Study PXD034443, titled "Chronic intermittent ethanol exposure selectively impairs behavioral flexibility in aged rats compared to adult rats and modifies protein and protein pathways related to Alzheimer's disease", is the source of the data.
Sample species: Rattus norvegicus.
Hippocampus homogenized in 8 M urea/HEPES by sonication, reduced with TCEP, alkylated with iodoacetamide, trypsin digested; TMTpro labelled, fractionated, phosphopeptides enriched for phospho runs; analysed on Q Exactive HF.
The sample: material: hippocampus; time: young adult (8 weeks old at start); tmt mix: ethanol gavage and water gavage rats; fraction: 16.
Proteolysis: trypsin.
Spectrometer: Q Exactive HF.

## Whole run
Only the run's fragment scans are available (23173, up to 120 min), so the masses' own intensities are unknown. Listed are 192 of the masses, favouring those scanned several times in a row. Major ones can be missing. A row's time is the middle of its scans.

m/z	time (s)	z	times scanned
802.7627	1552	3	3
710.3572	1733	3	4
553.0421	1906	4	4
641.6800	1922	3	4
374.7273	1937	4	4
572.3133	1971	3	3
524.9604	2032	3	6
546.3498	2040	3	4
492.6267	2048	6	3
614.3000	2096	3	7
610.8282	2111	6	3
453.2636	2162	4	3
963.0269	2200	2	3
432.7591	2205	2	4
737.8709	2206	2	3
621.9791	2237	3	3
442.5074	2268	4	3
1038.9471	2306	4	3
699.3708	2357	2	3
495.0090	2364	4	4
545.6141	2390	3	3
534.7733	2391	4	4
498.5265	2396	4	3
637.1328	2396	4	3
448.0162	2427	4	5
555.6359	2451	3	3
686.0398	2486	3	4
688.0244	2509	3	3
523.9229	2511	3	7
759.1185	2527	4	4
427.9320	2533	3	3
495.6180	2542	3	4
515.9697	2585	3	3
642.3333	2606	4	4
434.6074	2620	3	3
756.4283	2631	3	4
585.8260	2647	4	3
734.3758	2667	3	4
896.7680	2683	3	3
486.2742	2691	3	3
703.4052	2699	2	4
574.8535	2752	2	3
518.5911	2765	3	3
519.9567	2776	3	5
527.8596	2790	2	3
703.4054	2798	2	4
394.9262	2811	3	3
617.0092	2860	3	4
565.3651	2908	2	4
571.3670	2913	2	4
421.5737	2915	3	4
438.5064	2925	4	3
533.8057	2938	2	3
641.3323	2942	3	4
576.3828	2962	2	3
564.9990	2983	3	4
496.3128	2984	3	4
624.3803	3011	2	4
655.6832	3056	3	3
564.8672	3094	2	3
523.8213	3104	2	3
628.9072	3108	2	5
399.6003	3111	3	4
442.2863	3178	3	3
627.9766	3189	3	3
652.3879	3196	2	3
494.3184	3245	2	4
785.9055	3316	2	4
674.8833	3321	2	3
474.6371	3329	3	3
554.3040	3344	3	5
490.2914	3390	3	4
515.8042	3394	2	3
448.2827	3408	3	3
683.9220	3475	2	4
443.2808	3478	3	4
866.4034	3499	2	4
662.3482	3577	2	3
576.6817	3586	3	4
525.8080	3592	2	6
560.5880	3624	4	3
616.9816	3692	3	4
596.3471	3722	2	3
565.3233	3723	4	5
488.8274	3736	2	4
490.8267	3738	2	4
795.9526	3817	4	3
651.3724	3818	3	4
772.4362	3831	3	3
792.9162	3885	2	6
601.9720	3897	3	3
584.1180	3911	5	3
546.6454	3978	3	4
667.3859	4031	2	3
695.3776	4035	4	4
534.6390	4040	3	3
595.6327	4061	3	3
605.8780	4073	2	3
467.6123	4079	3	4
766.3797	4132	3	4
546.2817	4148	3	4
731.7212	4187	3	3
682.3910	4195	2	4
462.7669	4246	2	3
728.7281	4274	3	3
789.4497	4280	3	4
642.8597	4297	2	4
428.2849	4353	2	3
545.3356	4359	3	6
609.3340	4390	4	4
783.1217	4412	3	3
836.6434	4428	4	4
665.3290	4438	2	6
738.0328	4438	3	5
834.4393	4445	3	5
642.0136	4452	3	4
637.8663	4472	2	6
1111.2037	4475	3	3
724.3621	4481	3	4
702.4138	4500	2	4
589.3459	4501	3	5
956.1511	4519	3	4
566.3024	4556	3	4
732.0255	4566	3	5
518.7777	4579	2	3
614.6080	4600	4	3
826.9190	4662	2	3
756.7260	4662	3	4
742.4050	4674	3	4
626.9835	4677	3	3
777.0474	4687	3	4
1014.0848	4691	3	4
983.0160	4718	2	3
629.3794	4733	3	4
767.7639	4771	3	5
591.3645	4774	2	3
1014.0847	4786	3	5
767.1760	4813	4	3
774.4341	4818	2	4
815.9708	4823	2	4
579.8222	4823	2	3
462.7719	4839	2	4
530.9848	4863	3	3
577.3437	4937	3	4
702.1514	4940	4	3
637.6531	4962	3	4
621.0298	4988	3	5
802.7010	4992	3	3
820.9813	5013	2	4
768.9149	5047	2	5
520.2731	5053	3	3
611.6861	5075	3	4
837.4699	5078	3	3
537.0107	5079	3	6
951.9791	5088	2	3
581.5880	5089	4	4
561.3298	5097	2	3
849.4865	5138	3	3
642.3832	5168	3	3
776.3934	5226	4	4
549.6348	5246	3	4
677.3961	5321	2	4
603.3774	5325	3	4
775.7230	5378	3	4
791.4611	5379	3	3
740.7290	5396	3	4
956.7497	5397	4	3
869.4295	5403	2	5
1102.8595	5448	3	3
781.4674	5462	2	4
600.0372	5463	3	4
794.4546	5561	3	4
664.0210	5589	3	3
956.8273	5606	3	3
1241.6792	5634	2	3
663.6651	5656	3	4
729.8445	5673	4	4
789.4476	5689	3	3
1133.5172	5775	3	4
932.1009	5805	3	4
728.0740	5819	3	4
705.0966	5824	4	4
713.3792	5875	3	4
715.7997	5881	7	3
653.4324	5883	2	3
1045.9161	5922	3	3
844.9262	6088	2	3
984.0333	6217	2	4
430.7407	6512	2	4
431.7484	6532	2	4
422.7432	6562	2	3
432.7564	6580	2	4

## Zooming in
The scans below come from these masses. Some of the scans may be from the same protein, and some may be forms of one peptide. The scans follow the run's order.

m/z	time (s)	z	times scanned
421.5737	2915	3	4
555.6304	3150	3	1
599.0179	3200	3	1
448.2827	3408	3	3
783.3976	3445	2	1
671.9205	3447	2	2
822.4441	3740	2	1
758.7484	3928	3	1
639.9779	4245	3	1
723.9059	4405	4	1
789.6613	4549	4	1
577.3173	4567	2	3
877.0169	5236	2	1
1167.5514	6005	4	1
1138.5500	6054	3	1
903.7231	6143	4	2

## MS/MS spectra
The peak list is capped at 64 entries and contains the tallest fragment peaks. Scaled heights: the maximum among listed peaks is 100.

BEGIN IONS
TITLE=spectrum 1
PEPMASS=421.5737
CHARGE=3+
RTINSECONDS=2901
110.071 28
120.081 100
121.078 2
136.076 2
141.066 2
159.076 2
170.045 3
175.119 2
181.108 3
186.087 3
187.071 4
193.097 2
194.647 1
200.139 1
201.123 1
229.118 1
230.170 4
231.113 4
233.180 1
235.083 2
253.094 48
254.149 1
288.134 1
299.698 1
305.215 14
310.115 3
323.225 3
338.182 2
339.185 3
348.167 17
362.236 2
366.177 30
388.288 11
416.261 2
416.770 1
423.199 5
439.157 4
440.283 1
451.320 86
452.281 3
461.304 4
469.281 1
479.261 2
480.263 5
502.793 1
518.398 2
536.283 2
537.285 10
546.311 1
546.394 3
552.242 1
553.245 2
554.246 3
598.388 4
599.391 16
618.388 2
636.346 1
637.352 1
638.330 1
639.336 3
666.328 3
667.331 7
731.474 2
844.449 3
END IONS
Possible peptides: no reliable match

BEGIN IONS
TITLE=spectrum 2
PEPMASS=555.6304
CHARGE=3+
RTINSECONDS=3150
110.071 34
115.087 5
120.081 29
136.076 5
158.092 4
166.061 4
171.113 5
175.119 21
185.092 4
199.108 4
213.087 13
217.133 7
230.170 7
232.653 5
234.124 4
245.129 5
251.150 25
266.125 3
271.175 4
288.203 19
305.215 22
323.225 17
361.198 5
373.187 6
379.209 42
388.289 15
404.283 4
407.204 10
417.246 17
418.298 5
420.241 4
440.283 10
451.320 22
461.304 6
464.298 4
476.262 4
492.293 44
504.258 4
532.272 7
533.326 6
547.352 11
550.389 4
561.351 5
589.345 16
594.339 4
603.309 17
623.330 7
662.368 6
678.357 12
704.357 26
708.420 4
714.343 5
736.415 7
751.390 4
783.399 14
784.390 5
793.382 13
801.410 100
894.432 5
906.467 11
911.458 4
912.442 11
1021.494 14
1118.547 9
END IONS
Possible peptides:
  LHQLPFQPTADELR 99%
Protein: non-specific serine/threonine protein kinase (Mast3, A0A8I6A5R8)
Assigned peaks:
- 110.071: immonium H
- 120.081: immonium F
- 158.092: y1-NH3
- 171.113: PT-CO internal
- 175.119: y1
- 199.108: PT internal
- 217.133: PF-CO internal
- 245.129: PF internal
- 251.150: b2
- 266.125: HQ internal
- 271.175: y2-NH3
- 288.203: y2
- 361.198: b3-H2O
- 373.187: PFQ internal
- 379.209: b3
- 417.246: y3
- 464.298: a4
- 476.262: HQLP internal
- 492.293: b4
- 532.272: y4
- 561.351: a5
- 589.345: b5
- 603.309: y5
- 704.357: y6
- 708.420: a6
- 736.415: b6
- 783.399: y7-H2O
- 784.390: y7-NH3
- 801.410: y7
- 911.458: y8-H2O
- 912.442: y8-NH3

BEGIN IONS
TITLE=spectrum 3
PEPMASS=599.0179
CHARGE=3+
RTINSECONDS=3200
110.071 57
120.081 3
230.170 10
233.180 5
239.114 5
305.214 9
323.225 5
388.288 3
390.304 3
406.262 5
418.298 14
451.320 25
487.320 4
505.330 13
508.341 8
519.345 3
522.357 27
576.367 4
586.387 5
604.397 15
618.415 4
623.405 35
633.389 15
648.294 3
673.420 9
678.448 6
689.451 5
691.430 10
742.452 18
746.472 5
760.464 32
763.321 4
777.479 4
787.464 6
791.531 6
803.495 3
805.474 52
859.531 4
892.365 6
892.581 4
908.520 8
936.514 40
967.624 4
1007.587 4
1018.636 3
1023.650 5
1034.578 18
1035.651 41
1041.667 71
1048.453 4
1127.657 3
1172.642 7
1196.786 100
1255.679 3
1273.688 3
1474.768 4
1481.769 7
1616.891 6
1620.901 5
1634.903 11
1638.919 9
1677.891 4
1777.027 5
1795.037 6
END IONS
Possible peptides:
  [TMTpro]-LSVSNMVHTAK[TMTpro] 99%
Protein: Rab3 GTPase-activating protein catalytic subunit (Rab3gap1, F1LP59)
Assigned peaks:
- 110.071: immonium H
- 239.114: HT internal
- 305.214: cleaved tag
- 390.304: a1
- 418.298: b1
- 451.320: y1
- 487.320: b2-H2O
- 505.330: b2
- 522.357: y2
- 586.387: b3-H2O
- 604.397: b3
- 623.405: y3
- 673.420: b4-H2O
- 691.430: b4
- 742.452: y4-H2O
- 760.464: y4
- 777.479: a5
- 787.464: b5-H2O
- 805.474: b5
- 859.531: y5
- 908.520: a6
- 936.514: b6
- 1172.642: b8
- 1255.679: b9-H2O
- 1273.688: b9
- 1795.037: p

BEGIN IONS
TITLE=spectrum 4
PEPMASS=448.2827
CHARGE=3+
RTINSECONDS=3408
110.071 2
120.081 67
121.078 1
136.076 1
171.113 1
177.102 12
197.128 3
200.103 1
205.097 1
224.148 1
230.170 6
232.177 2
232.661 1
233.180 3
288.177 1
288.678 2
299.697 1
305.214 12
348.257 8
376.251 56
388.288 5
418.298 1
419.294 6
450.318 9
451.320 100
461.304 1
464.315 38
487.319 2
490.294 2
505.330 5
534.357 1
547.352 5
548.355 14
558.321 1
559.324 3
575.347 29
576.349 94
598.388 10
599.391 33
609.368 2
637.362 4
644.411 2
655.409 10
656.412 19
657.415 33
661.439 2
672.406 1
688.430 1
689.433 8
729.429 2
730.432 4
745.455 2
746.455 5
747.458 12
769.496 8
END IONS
Possible peptides:
  [TMTpro]-AAQLGFK[TMTpro] 99%
Protein: Dihydrolipoyl dehydrogenase, mitochondrial (Dld, Q6P6R2)
Assigned peaks:
- 120.081: immonium F
- 171.113: LG internal
- 177.102: GF-CO internal
- 200.103: AQ internal
- 205.097: GF internal
- 299.697: y2 2+
- 305.214: cleaved tag
- 348.257: a1
- 376.251: b1
- 419.294: a2
- 451.320: y1
- 547.352: a3
- 558.321: b3-NH3
- 575.347: b3
- 598.388: y2
- 655.409: y3
- 688.430: b4
- 745.455: b5

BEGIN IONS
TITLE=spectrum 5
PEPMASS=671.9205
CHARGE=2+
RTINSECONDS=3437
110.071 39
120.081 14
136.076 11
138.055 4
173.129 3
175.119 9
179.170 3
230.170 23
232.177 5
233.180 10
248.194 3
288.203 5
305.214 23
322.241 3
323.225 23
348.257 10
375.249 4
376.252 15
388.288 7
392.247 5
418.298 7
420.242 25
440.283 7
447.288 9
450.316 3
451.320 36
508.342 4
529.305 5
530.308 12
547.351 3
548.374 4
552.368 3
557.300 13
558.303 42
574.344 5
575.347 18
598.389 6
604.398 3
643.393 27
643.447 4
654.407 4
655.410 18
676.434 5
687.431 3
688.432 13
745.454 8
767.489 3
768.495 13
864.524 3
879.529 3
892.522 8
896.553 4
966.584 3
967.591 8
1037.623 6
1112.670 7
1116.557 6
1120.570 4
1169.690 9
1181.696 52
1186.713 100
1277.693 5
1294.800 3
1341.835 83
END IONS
Same neutral mass as scan 4, in a different charge state and at about the same time. Recurring here: scan 4's b1, b3, b4, b5, y1, y2 and y3.
Possible peptides:
  [TMTpro]-AAQLGFK[TMTpro] 99%
Protein: Dihydrolipoyl dehydrogenase, mitochondrial (Dld, Q6P6R2)
Assigned peaks:
- 120.081: immonium F
- 305.214: cleaved tag
- 348.257: a1
- 376.252: b1
- 447.288: b2
- 451.320: y1
- 547.351: a3
- 575.347: b3
- 598.389: y2
- 655.410: y3
- 688.432: b4
- 745.454: b5
- 768.495: y4
- 864.524: a6
- 879.529: y5-NH3
- 892.522: b6
- 896.553: y5
- 967.591: y6

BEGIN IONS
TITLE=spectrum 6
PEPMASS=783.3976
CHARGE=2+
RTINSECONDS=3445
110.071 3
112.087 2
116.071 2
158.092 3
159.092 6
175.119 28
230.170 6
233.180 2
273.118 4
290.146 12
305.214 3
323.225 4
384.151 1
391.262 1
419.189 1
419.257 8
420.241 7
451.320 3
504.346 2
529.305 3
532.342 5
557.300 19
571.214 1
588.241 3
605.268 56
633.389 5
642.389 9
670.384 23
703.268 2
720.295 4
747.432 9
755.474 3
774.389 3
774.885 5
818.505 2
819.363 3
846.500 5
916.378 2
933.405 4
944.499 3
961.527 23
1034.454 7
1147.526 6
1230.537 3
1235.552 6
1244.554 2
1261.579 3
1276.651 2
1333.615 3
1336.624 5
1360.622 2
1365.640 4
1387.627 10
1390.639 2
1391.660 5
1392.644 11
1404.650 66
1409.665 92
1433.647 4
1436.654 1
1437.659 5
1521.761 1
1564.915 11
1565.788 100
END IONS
Possible peptides:
  [TMTpro]-NLTNVDWEDR 99%
Protein: Glutamate receptor ionotropic, NMDA 2B (Grin2b, Q00960)
Assigned peaks:
- 112.087: immonium R-NH3
- 158.092: y1-NH3
- 159.092: immonium W
- 175.119: y1
- 273.118: y2-NH3
- 290.146: y2
- 305.214: cleaved tag
- 391.262: a1
- 419.189: y3
- 419.257: b1
- 504.346: a2
- 532.342: b2
- 588.241: y4-NH3
- 605.268: y4
- 633.389: b3
- 703.268: y5-NH3
- 720.295: y5
- 747.432: b4
- 774.389: p-H2O 2+
- 774.885: p-NH3 2+
- 818.505: a5
- 819.363: y6
- 846.500: b5
- 916.378: y7-NH3
- 933.405: y7
- 944.499: b6-NH3
- 961.527: b6
- 1034.454: y8
- 1276.651: b8
- 1565.788: p

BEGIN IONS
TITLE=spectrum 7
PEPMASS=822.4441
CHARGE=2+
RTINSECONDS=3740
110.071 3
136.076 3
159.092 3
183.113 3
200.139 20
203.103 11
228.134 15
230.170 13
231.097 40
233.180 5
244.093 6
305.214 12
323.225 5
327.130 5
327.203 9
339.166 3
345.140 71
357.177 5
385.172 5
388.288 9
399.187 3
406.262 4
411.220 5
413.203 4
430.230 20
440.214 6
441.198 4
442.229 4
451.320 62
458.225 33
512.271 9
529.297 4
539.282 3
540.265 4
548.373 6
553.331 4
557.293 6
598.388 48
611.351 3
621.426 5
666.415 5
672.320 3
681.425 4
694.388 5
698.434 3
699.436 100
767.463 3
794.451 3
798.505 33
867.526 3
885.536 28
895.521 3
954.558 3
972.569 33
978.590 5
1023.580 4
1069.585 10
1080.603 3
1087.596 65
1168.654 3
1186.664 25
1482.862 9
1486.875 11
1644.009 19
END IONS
Possible peptides:
  TENLVDSSVTFK[TMTpro] 99%
Protein: Vesicle-associated membrane protein 7 (Vamp7, Q9JHW5)
Assigned peaks:
- 200.139: NL-CO internal
- 203.103: a2
- 228.134: NL internal
- 231.097: b2
- 244.093: EN internal
- 305.214: cleaved tag
- 327.130: b3-H2O
- 327.203: NLV internal
- 339.166: ENL-H2O internal
- 345.140: b3
- 357.177: ENL internal
- 430.230: a4
- 440.214: b4-H2O
- 441.198: b4-NH3
- 442.229: NLVD internal
- 451.320: y1
- 458.225: b4
- 529.297: a5
- 539.282: b5-H2O
- 540.265: b5-NH3
- 557.293: b5
- 598.388: y2
- 672.320: b6
- 681.425: y3-H2O
- 699.436: y3
- 798.505: y4
- 867.526: y5-H2O
- 885.536: y5
- 954.558: y6-H2O
- 972.569: y6
- 1069.585: y7-H2O
- 1087.596: y7
- 1168.654: y8-H2O
- 1186.664: y8

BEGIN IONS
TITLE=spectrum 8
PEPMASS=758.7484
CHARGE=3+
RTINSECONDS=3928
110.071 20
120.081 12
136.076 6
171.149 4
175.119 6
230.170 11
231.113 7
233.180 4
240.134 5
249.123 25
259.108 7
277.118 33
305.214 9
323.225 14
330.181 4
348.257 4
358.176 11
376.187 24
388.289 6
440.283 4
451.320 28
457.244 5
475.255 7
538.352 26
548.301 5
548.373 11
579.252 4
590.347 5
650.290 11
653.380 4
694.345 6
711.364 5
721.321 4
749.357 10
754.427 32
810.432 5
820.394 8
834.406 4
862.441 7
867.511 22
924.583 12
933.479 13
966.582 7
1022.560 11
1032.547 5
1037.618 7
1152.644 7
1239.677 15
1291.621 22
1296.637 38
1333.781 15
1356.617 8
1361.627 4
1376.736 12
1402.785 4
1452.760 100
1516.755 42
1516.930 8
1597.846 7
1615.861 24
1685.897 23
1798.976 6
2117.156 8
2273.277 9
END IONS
Possible peptides:
  EFVVIAPAAHSDAVLSESK[TMTpro] 99%
Protein: Rab3 GTPase-activating protein catalytic subunit (Rab3gap1, F1LP59)
Assigned peaks:
- 110.071: immonium H
- 120.081: immonium F
- 240.134: APA internal
- 249.123: a2
- 259.108: b2-H2O
- 277.118: b2
- 305.214: cleaved tag
- 358.176: b3-H2O
- 376.187: b3
- 451.320: y1
- 457.244: b4-H2O
- 475.255: b4
- 538.352: y2
- 579.252: PAAHSD internal
- 754.427: y4
- 867.511: y5
- 966.582: y6
- 1037.618: y7
- 1152.644: y8
- 1239.677: y9
- 1376.736: y10
- 1597.846: y13-H2O
- 1615.861: y13

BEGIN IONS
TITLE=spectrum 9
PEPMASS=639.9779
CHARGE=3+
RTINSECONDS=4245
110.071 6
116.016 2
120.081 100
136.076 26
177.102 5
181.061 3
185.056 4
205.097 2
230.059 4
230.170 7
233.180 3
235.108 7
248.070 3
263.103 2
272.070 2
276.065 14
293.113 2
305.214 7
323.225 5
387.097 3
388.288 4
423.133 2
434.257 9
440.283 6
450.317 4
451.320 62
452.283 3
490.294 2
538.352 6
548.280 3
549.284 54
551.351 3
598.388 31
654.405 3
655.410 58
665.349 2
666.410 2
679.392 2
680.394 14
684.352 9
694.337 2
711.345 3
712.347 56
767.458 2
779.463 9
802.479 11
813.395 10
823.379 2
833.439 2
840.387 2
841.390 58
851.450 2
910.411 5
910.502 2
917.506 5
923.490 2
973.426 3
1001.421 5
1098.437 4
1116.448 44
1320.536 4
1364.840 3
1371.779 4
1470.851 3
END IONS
Possible peptides:
  [TMTpro]-EDYEC[Carbamidomethyl]DFGFK[TMTpro] 99%
Protein: Sortilin-related receptor (Sorl1, P0DSP1)
Assigned peaks:
- 120.081: immonium F
- 136.076: immonium Y
- 177.102: FG-CO internal
- 205.097: FG internal
- 235.108: DF-CO internal
- 248.070: C[Carbamidomethyl]D-CO internal
- 263.103: DF internal
- 276.065: C[Carbamidomethyl]D internal
- 293.113: YE internal
- 305.214: cleaved tag
- 423.133: C[Carbamidomethyl]DF internal
- 434.257: b1
- 451.320: y1
- 549.284: b2
- 598.388: y2
- 655.410: y3
- 684.352: a3
- 694.337: b3-H2O
- 712.347: b3
- 802.479: y4
- 813.395: a4
- 823.379: b4-H2O
- 841.390: b4
- 917.506: y5
- 973.426: a5
- 1001.421: b5
- 1098.437: b6-H2O
- 1116.448: b6
- 1320.536: b8

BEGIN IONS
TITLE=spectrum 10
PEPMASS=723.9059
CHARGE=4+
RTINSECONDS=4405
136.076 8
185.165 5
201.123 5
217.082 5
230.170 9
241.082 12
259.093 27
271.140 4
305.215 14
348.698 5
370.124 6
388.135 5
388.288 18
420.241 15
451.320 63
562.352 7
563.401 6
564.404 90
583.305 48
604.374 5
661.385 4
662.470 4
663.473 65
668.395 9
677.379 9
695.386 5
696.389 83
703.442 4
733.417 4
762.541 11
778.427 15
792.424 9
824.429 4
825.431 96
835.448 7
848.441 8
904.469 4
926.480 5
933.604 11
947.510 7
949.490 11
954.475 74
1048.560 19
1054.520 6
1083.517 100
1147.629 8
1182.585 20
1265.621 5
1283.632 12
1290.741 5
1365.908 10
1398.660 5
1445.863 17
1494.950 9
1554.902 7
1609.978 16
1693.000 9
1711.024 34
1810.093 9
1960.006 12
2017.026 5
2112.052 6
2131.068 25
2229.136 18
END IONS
Possible peptides:
  [TMTpro]-DYIEEEVTDEK[TMTpro]GNVVLK[TMTpro] 99%
Protein: Rab3 GTPase-activating protein catalytic subunit (Rab3gap1, F1LP59)
Assigned peaks:
- 136.076: immonium Y
- 201.123: VT internal
- 217.082: TD internal
- 241.082: EE-H2O internal
- 259.093: EE internal
- 271.140: GNV internal
- 305.215: cleaved tag
- 370.124: EEE-H2O internal
- 388.135: EEE internal
- 420.241: b1
- 451.320: y1
- 562.352: EK[TMTpro] internal
- 564.404: y2
- 583.305: b2
- 604.374: K[TMTpro]GN internal
- 663.473: y3
- 668.395: a3
- 677.379: DEK[TMTpro] internal
- 696.389: b3
- 703.442: K[TMTpro]GNV internal
- 733.417: EK[TMTpro]GN internal
- 762.541: y4
- 778.427: TDEK[TMTpro] internal
- 825.431: b4
- 926.480: a5
- 933.604: y6
- 954.475: b5
- 1083.517: b6
- 1182.585: b7
- 1265.621: b8-H2O
- 1283.632: b8
- 1365.908: y7
- 1398.660: b9
- 1494.950: y8
- 1609.978: y9
- 1693.000: y10-H2O
- 1711.024: y10
- 1810.093: y11
- 1960.006: b11
- 2017.026: b12
- 2131.068: b13

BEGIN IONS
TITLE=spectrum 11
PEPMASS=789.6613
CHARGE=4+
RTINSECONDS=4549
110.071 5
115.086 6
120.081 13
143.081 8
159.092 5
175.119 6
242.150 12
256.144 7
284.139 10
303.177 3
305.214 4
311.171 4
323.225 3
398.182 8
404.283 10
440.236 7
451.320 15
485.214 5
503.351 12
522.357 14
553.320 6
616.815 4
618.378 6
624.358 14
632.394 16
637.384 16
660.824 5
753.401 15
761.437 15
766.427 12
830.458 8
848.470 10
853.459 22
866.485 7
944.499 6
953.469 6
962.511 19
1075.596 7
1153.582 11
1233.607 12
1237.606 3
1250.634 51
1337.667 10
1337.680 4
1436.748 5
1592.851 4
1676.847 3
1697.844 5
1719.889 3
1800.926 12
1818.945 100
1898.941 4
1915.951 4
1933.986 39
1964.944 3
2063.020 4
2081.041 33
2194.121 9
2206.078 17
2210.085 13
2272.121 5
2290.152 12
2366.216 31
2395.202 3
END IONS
Possible peptides:
  [TMTpro]-VVEESNLFDPERPSLGSELEALHQR 99%
Protein: ATP-binding cassette sub-family A member 2 (Abca2, Q9ESR9)
Assigned peaks:
- 110.071: immonium H
- 120.081: immonium F
- 175.119: y1
- 303.177: y2
- 305.214: cleaved tag
- 404.283: b1
- 440.236: y3
- 503.351: b2
- 553.320: y4
- 624.358: y5
- 632.394: b3
- 753.401: y6
- 761.437: b4
- 830.458: b5-H2O
- 848.470: b5
- 866.485: y7
- 944.499: b6-H2O
- 962.511: b6
- 1075.596: b7
- 1337.680: b9
- 1436.748: y13
- 1592.851: y14
- 1719.889: b12
- 1800.926: y16-H2O
- 1818.945: y16
- 1915.951: y17-H2O
- 1933.986: y17
- 2063.020: y18-H2O
- 2081.041: y18
- 2194.121: y19
- 2290.152: b18
- 2395.202: y21

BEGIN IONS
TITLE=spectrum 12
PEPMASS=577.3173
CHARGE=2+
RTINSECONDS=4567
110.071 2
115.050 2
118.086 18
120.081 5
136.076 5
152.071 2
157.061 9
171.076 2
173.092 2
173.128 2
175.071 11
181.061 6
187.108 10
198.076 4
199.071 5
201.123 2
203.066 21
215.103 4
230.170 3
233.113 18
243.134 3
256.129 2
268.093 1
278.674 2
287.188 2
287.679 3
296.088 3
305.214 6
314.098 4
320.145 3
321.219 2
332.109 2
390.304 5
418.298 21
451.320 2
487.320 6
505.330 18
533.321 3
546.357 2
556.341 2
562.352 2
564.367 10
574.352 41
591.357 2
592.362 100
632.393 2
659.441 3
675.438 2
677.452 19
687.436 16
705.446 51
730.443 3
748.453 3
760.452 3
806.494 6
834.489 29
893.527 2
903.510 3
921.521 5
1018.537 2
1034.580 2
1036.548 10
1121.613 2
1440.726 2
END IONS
Possible peptides:
  [TMTpro]-LSSIESDV 99%
Protein: Glutamate receptor ionotropic, NMDA 2B (Grin2b, Q00960)
Assigned peaks:
- 118.086: y1
- 157.061: SS-H2O internal
- 173.128: SI-CO internal
- 175.071: SS internal
- 201.123: SI internal
- 203.066: SD internal
- 215.103: y2-H2O
- 233.113: y2
- 243.134: IE internal
- 305.214: cleaved tag
- 314.098: ESD-H2O internal
- 320.145: y3
- 332.109: ESD internal
- 390.304: a1
- 418.298: b1
- 487.320: b2-H2O
- 505.330: b2
- 564.367: a3
- 574.352: b3-H2O
- 592.362: b3
- 677.452: a4
- 687.436: b4-H2O
- 705.446: b4
- 806.494: a5
- 834.489: b5
- 893.527: a6
- 903.510: b6-H2O
- 921.521: b6
- 1018.537: b7-H2O
- 1036.548: b7

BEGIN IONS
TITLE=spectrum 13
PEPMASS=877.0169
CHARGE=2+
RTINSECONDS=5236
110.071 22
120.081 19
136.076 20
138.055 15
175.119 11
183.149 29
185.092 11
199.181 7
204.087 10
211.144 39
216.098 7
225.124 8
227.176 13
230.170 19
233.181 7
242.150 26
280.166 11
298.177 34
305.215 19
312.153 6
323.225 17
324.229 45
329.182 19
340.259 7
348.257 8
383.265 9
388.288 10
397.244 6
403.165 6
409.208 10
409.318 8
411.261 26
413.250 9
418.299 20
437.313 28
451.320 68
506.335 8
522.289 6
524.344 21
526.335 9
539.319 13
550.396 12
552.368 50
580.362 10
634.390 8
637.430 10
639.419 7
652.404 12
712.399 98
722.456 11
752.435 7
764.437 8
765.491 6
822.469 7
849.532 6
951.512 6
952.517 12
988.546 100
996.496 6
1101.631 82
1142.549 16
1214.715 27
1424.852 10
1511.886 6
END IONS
Possible peptides:
  LQSPIILLYC[Carbamidomethyl]TK[TMTpro] 99%
Protein: Glutamate receptor ionotropic, NMDA 2B (Grin2b, Q00960)
Assigned peaks:
- 136.076: immonium Y
- 183.149: PI-CO internal
- 185.092: SP internal
- 199.181: II-CO internal
- 211.144: PI internal
- 216.098: QS internal
- 225.124: b2-NH3
- 227.176: II internal
- 242.150: b2
- 280.166: SPI-H2O internal
- 298.177: SPI internal
- 305.215: cleaved tag
- 312.153: b3-NH3
- 324.229: PII internal
- 329.182: b3
- 340.259: IIL internal
- 409.208: b4-NH3
- 411.261: SPII internal
- 437.313: PIIL internal
- 451.320: y1
- 522.289: b5-NH3
- 539.319: b5
- 550.396: PIILL internal
- 552.368: y2
- 634.390: b6-H2O
- 652.404: b6
- 712.399: y3
- 765.491: b7
- 988.546: y5
- 1101.631: y6
- 1214.715: y7
- 1424.852: y9
- 1511.886: y10

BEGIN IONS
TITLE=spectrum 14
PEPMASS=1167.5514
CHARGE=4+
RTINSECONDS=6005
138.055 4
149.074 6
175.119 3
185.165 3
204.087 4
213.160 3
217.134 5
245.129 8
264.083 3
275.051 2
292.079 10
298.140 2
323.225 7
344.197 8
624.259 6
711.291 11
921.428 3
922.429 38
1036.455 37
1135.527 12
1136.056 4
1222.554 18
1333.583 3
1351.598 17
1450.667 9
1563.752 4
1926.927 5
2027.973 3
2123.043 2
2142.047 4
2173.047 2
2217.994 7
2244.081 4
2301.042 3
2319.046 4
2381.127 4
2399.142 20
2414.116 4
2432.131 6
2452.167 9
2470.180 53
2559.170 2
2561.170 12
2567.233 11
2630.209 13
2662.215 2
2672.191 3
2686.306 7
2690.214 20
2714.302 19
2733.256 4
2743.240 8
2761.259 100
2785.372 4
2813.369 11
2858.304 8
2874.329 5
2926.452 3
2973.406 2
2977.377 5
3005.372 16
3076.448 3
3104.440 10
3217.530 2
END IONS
Possible peptides:
  [TMTpro]-MC[Carbamidomethyl]PETEEQEDDHLSIVTLEEAPFVIVESVDPLSGTC[Carbamidomethyl]MR 90%
Protein: Glutamate receptor ionotropic, NMDA 2B (Grin2b, Q00960)
Assigned peaks:
- 175.119: y1
- 185.165: IV-CO internal
- 213.160: IV internal
- 217.134: PF-CO internal
- 245.129: PF internal
- 264.083: C[Carbamidomethyl]M-CO internal
- 292.079: C[Carbamidomethyl]M internal
- 298.140: EAP internal
- 344.197: PFV internal
- 624.259: y5
- 711.291: y6
- 921.428: y8
- 1036.455: y9
- 1135.527: y10
- 1222.554: y11
- 1333.583: y12-H2O
- 1351.598: y12
- 1450.667: y13
- 1563.752: y14
- 2217.994: b16
- 2301.042: b17-H2O
- 2319.046: b17
- 2414.116: b18-H2O
- 2432.131: b18
- 2561.170: b19
- 2662.215: a20
- 2672.191: b20-H2O
- 2690.214: b20
- 2733.256: a21
- 2743.240: b21-H2O
- 2761.259: b21
- 2858.304: b22
- 2977.377: a23
- 3005.372: b23
- 3076.448: a24
- 3104.440: b24
- 3217.530: b25

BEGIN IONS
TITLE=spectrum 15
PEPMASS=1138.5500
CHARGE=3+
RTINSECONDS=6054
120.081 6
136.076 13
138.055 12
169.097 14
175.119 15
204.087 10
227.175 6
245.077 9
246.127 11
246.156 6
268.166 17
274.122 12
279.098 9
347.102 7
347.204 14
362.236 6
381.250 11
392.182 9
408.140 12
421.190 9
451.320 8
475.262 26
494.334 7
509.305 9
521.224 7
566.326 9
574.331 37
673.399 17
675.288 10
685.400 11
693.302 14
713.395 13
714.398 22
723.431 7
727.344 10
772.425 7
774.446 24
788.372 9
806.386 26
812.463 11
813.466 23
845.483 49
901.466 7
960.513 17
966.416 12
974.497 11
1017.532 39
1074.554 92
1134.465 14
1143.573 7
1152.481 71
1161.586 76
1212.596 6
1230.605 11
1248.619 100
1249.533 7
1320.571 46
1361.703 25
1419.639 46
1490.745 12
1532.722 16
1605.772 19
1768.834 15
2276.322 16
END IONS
Possible peptides:
  C[Carbamidomethyl]LFGSQIC[Carbamidomethyl]GEPAVLLYDELSSGGDATVVQTAR 99%
Protein: Sortilin-related receptor (Sorl1, P0DSP1)
Assigned peaks:
- 120.081: immonium F
- 136.076: immonium Y
- 169.097: PA internal
- 175.119: y1
- 227.175: LL internal
- 245.077: DE internal
- 246.127: a2
- 246.156: y2
- 268.166: PAV internal
- 274.122: b2
- 279.098: YD internal
- 347.102: C[Carbamidomethyl]GE internal
- 347.204: y3
- 381.250: PAVL internal
- 392.182: LYD internal
- 408.140: YDE internal
- 421.190: b3
- 475.262: y4
- 494.334: PAVLL internal
- 521.224: LYDE internal
- 574.331: y5
- 673.399: y6
- 675.288: b6-H2O
- 693.302: b6
- 774.446: y7
- 788.372: b7-H2O
- 806.386: b7
- 845.483: y8
- 960.513: y9
- 966.416: b8
- 1017.532: y10
- 1074.554: y11
- 1134.465: b10-H2O
- 1143.573: y12-H2O
- 1152.481: b10
- 1161.586: y12
- 1230.605: y13-H2O
- 1248.619: y13
- 1249.533: b11
- 1320.571: b12
- 1361.703: y14
- 1419.639: b13
- 1490.745: y15
- 1532.722: b14
- 1605.772: y16
- 1768.834: y17

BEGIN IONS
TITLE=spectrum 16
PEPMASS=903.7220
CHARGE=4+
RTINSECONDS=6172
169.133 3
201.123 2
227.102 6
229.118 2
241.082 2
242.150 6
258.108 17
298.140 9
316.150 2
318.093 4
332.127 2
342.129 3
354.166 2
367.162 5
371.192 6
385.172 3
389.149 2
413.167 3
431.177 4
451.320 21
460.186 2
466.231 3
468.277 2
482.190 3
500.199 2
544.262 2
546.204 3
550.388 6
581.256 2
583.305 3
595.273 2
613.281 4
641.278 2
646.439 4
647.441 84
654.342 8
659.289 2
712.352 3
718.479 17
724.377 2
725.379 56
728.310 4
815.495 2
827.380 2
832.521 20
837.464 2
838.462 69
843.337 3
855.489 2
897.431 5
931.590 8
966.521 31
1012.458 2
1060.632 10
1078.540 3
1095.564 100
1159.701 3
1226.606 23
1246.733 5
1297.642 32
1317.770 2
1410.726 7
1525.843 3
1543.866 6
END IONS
Possible peptides:
  [TMTpro]-YDAALQEMAILSDDIDPEASVEVNAPVK[TMTpro] 99%
Protein: Family with sequence similarity 185, member A (Fam185a, A0A8I6A565)
Assigned peaks:
- 201.123: LS internal
- 227.102: PE internal
- 229.118: DI internal
- 242.150: LQ internal
- 258.108: QE internal
- 298.140: PEA internal
- 316.150: LSD internal
- 318.093: SDD internal
- 332.127: EMA internal
- 342.129: DPE internal
- 371.192: LQE internal
- 385.172: PEAS internal
- 389.149: QEM internal
- 413.167: DPEA internal
- 431.177: LSDD internal
- 451.320: y1
- 460.186: QEMA internal
- 468.277: b1
- 550.388: y2
- 583.305: b2
- 613.281: PEASVE internal
- 647.441: y3
- 654.342: b3
- 718.479: y4
- 725.379: b4
- 815.495: y5-NH3
- 832.521: y5
- 838.462: b5
- 931.590: y6
- 966.521: b6
- 1060.632: y7
- 1078.540: b7-NH3
- 1095.564: b7
- 1159.701: y8
- 1226.606: b8
- 1246.733: y9
- 1297.642: b9
- 1317.770: y10
- 1410.726: b10
- 1525.843: y12-H2O
- 1543.866: y12

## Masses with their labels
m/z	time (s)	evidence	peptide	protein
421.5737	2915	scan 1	no label	-
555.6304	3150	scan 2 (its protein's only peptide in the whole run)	LHQLPFQPTADELR	Mast3 (rests on one peptide)
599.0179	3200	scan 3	[TMTpro]-LSVSNMVHTAK[TMTpro]	Rab3gap1
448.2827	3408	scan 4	[TMTpro]-AAQLGFK[TMTpro]	Dld
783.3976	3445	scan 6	[TMTpro]-NLTNVDWEDR	Grin2b
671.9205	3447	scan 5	[TMTpro]-AAQLGFK[TMTpro]	Dld
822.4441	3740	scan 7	TENLVDSSVTFK[TMTpro]	Vamp7
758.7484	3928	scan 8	EFVVIAPAAHSDAVLSESK[TMTpro]	Rab3gap1
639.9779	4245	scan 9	[TMTpro]-EDYEC[Carbamidomethyl]DFGFK[TMTpro]	Sorl1
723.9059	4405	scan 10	[TMTpro]-DYIEEEVTDEK[TMTpro]GNVVLK[TMTpro]	Rab3gap1
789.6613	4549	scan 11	[TMTpro]-VVEESNLFDPERPSLGSELEALHQR	Abca2
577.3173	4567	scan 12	[TMTpro]-LSSIESDV	Grin2b
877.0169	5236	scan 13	LQSPIILLYC[Carbamidomethyl]TK[TMTpro]	Grin2b
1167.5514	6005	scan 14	[TMTpro]-MC[Carbamidomethyl]PETEEQEDDHLSIVTLEEAPFVIVESVDPLSGTC[Carbamidomethyl]MR	Grin2b
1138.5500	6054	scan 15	C[Carbamidomethyl]LFGSQIC[Carbamidomethyl]GEPAVLLYDELSSGGDATVVQTAR	Sorl1
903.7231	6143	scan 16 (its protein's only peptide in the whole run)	[TMTpro]-YDAALQEMAILSDDIDPEASVEVNAPVK[TMTpro]	Fam185a (rests on one peptide)

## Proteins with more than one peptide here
- Scans 3, 8 and 10: 3 peptides of Rab3 GTPase-activating protein catalytic subunit (Rab3gap1, F1LP59). These scans cover residues 152-170, 404-414 and 732-748 of its 1014 residues.
- Scans 6, 12, 13 and 14: 4 peptides of Glutamate receptor ionotropic, NMDA 2B (Grin2b, Q00960). These scans cover residues 223-234, 394-431, 1200-1209 and 1475-1482 of its 1482 residues.
- Scans 9 and 15: 2 peptides of Sortilin-related receptor (Sorl1, P0DSP1). These scans cover residues 680-689 and 2102-2133 of its 2215 residues.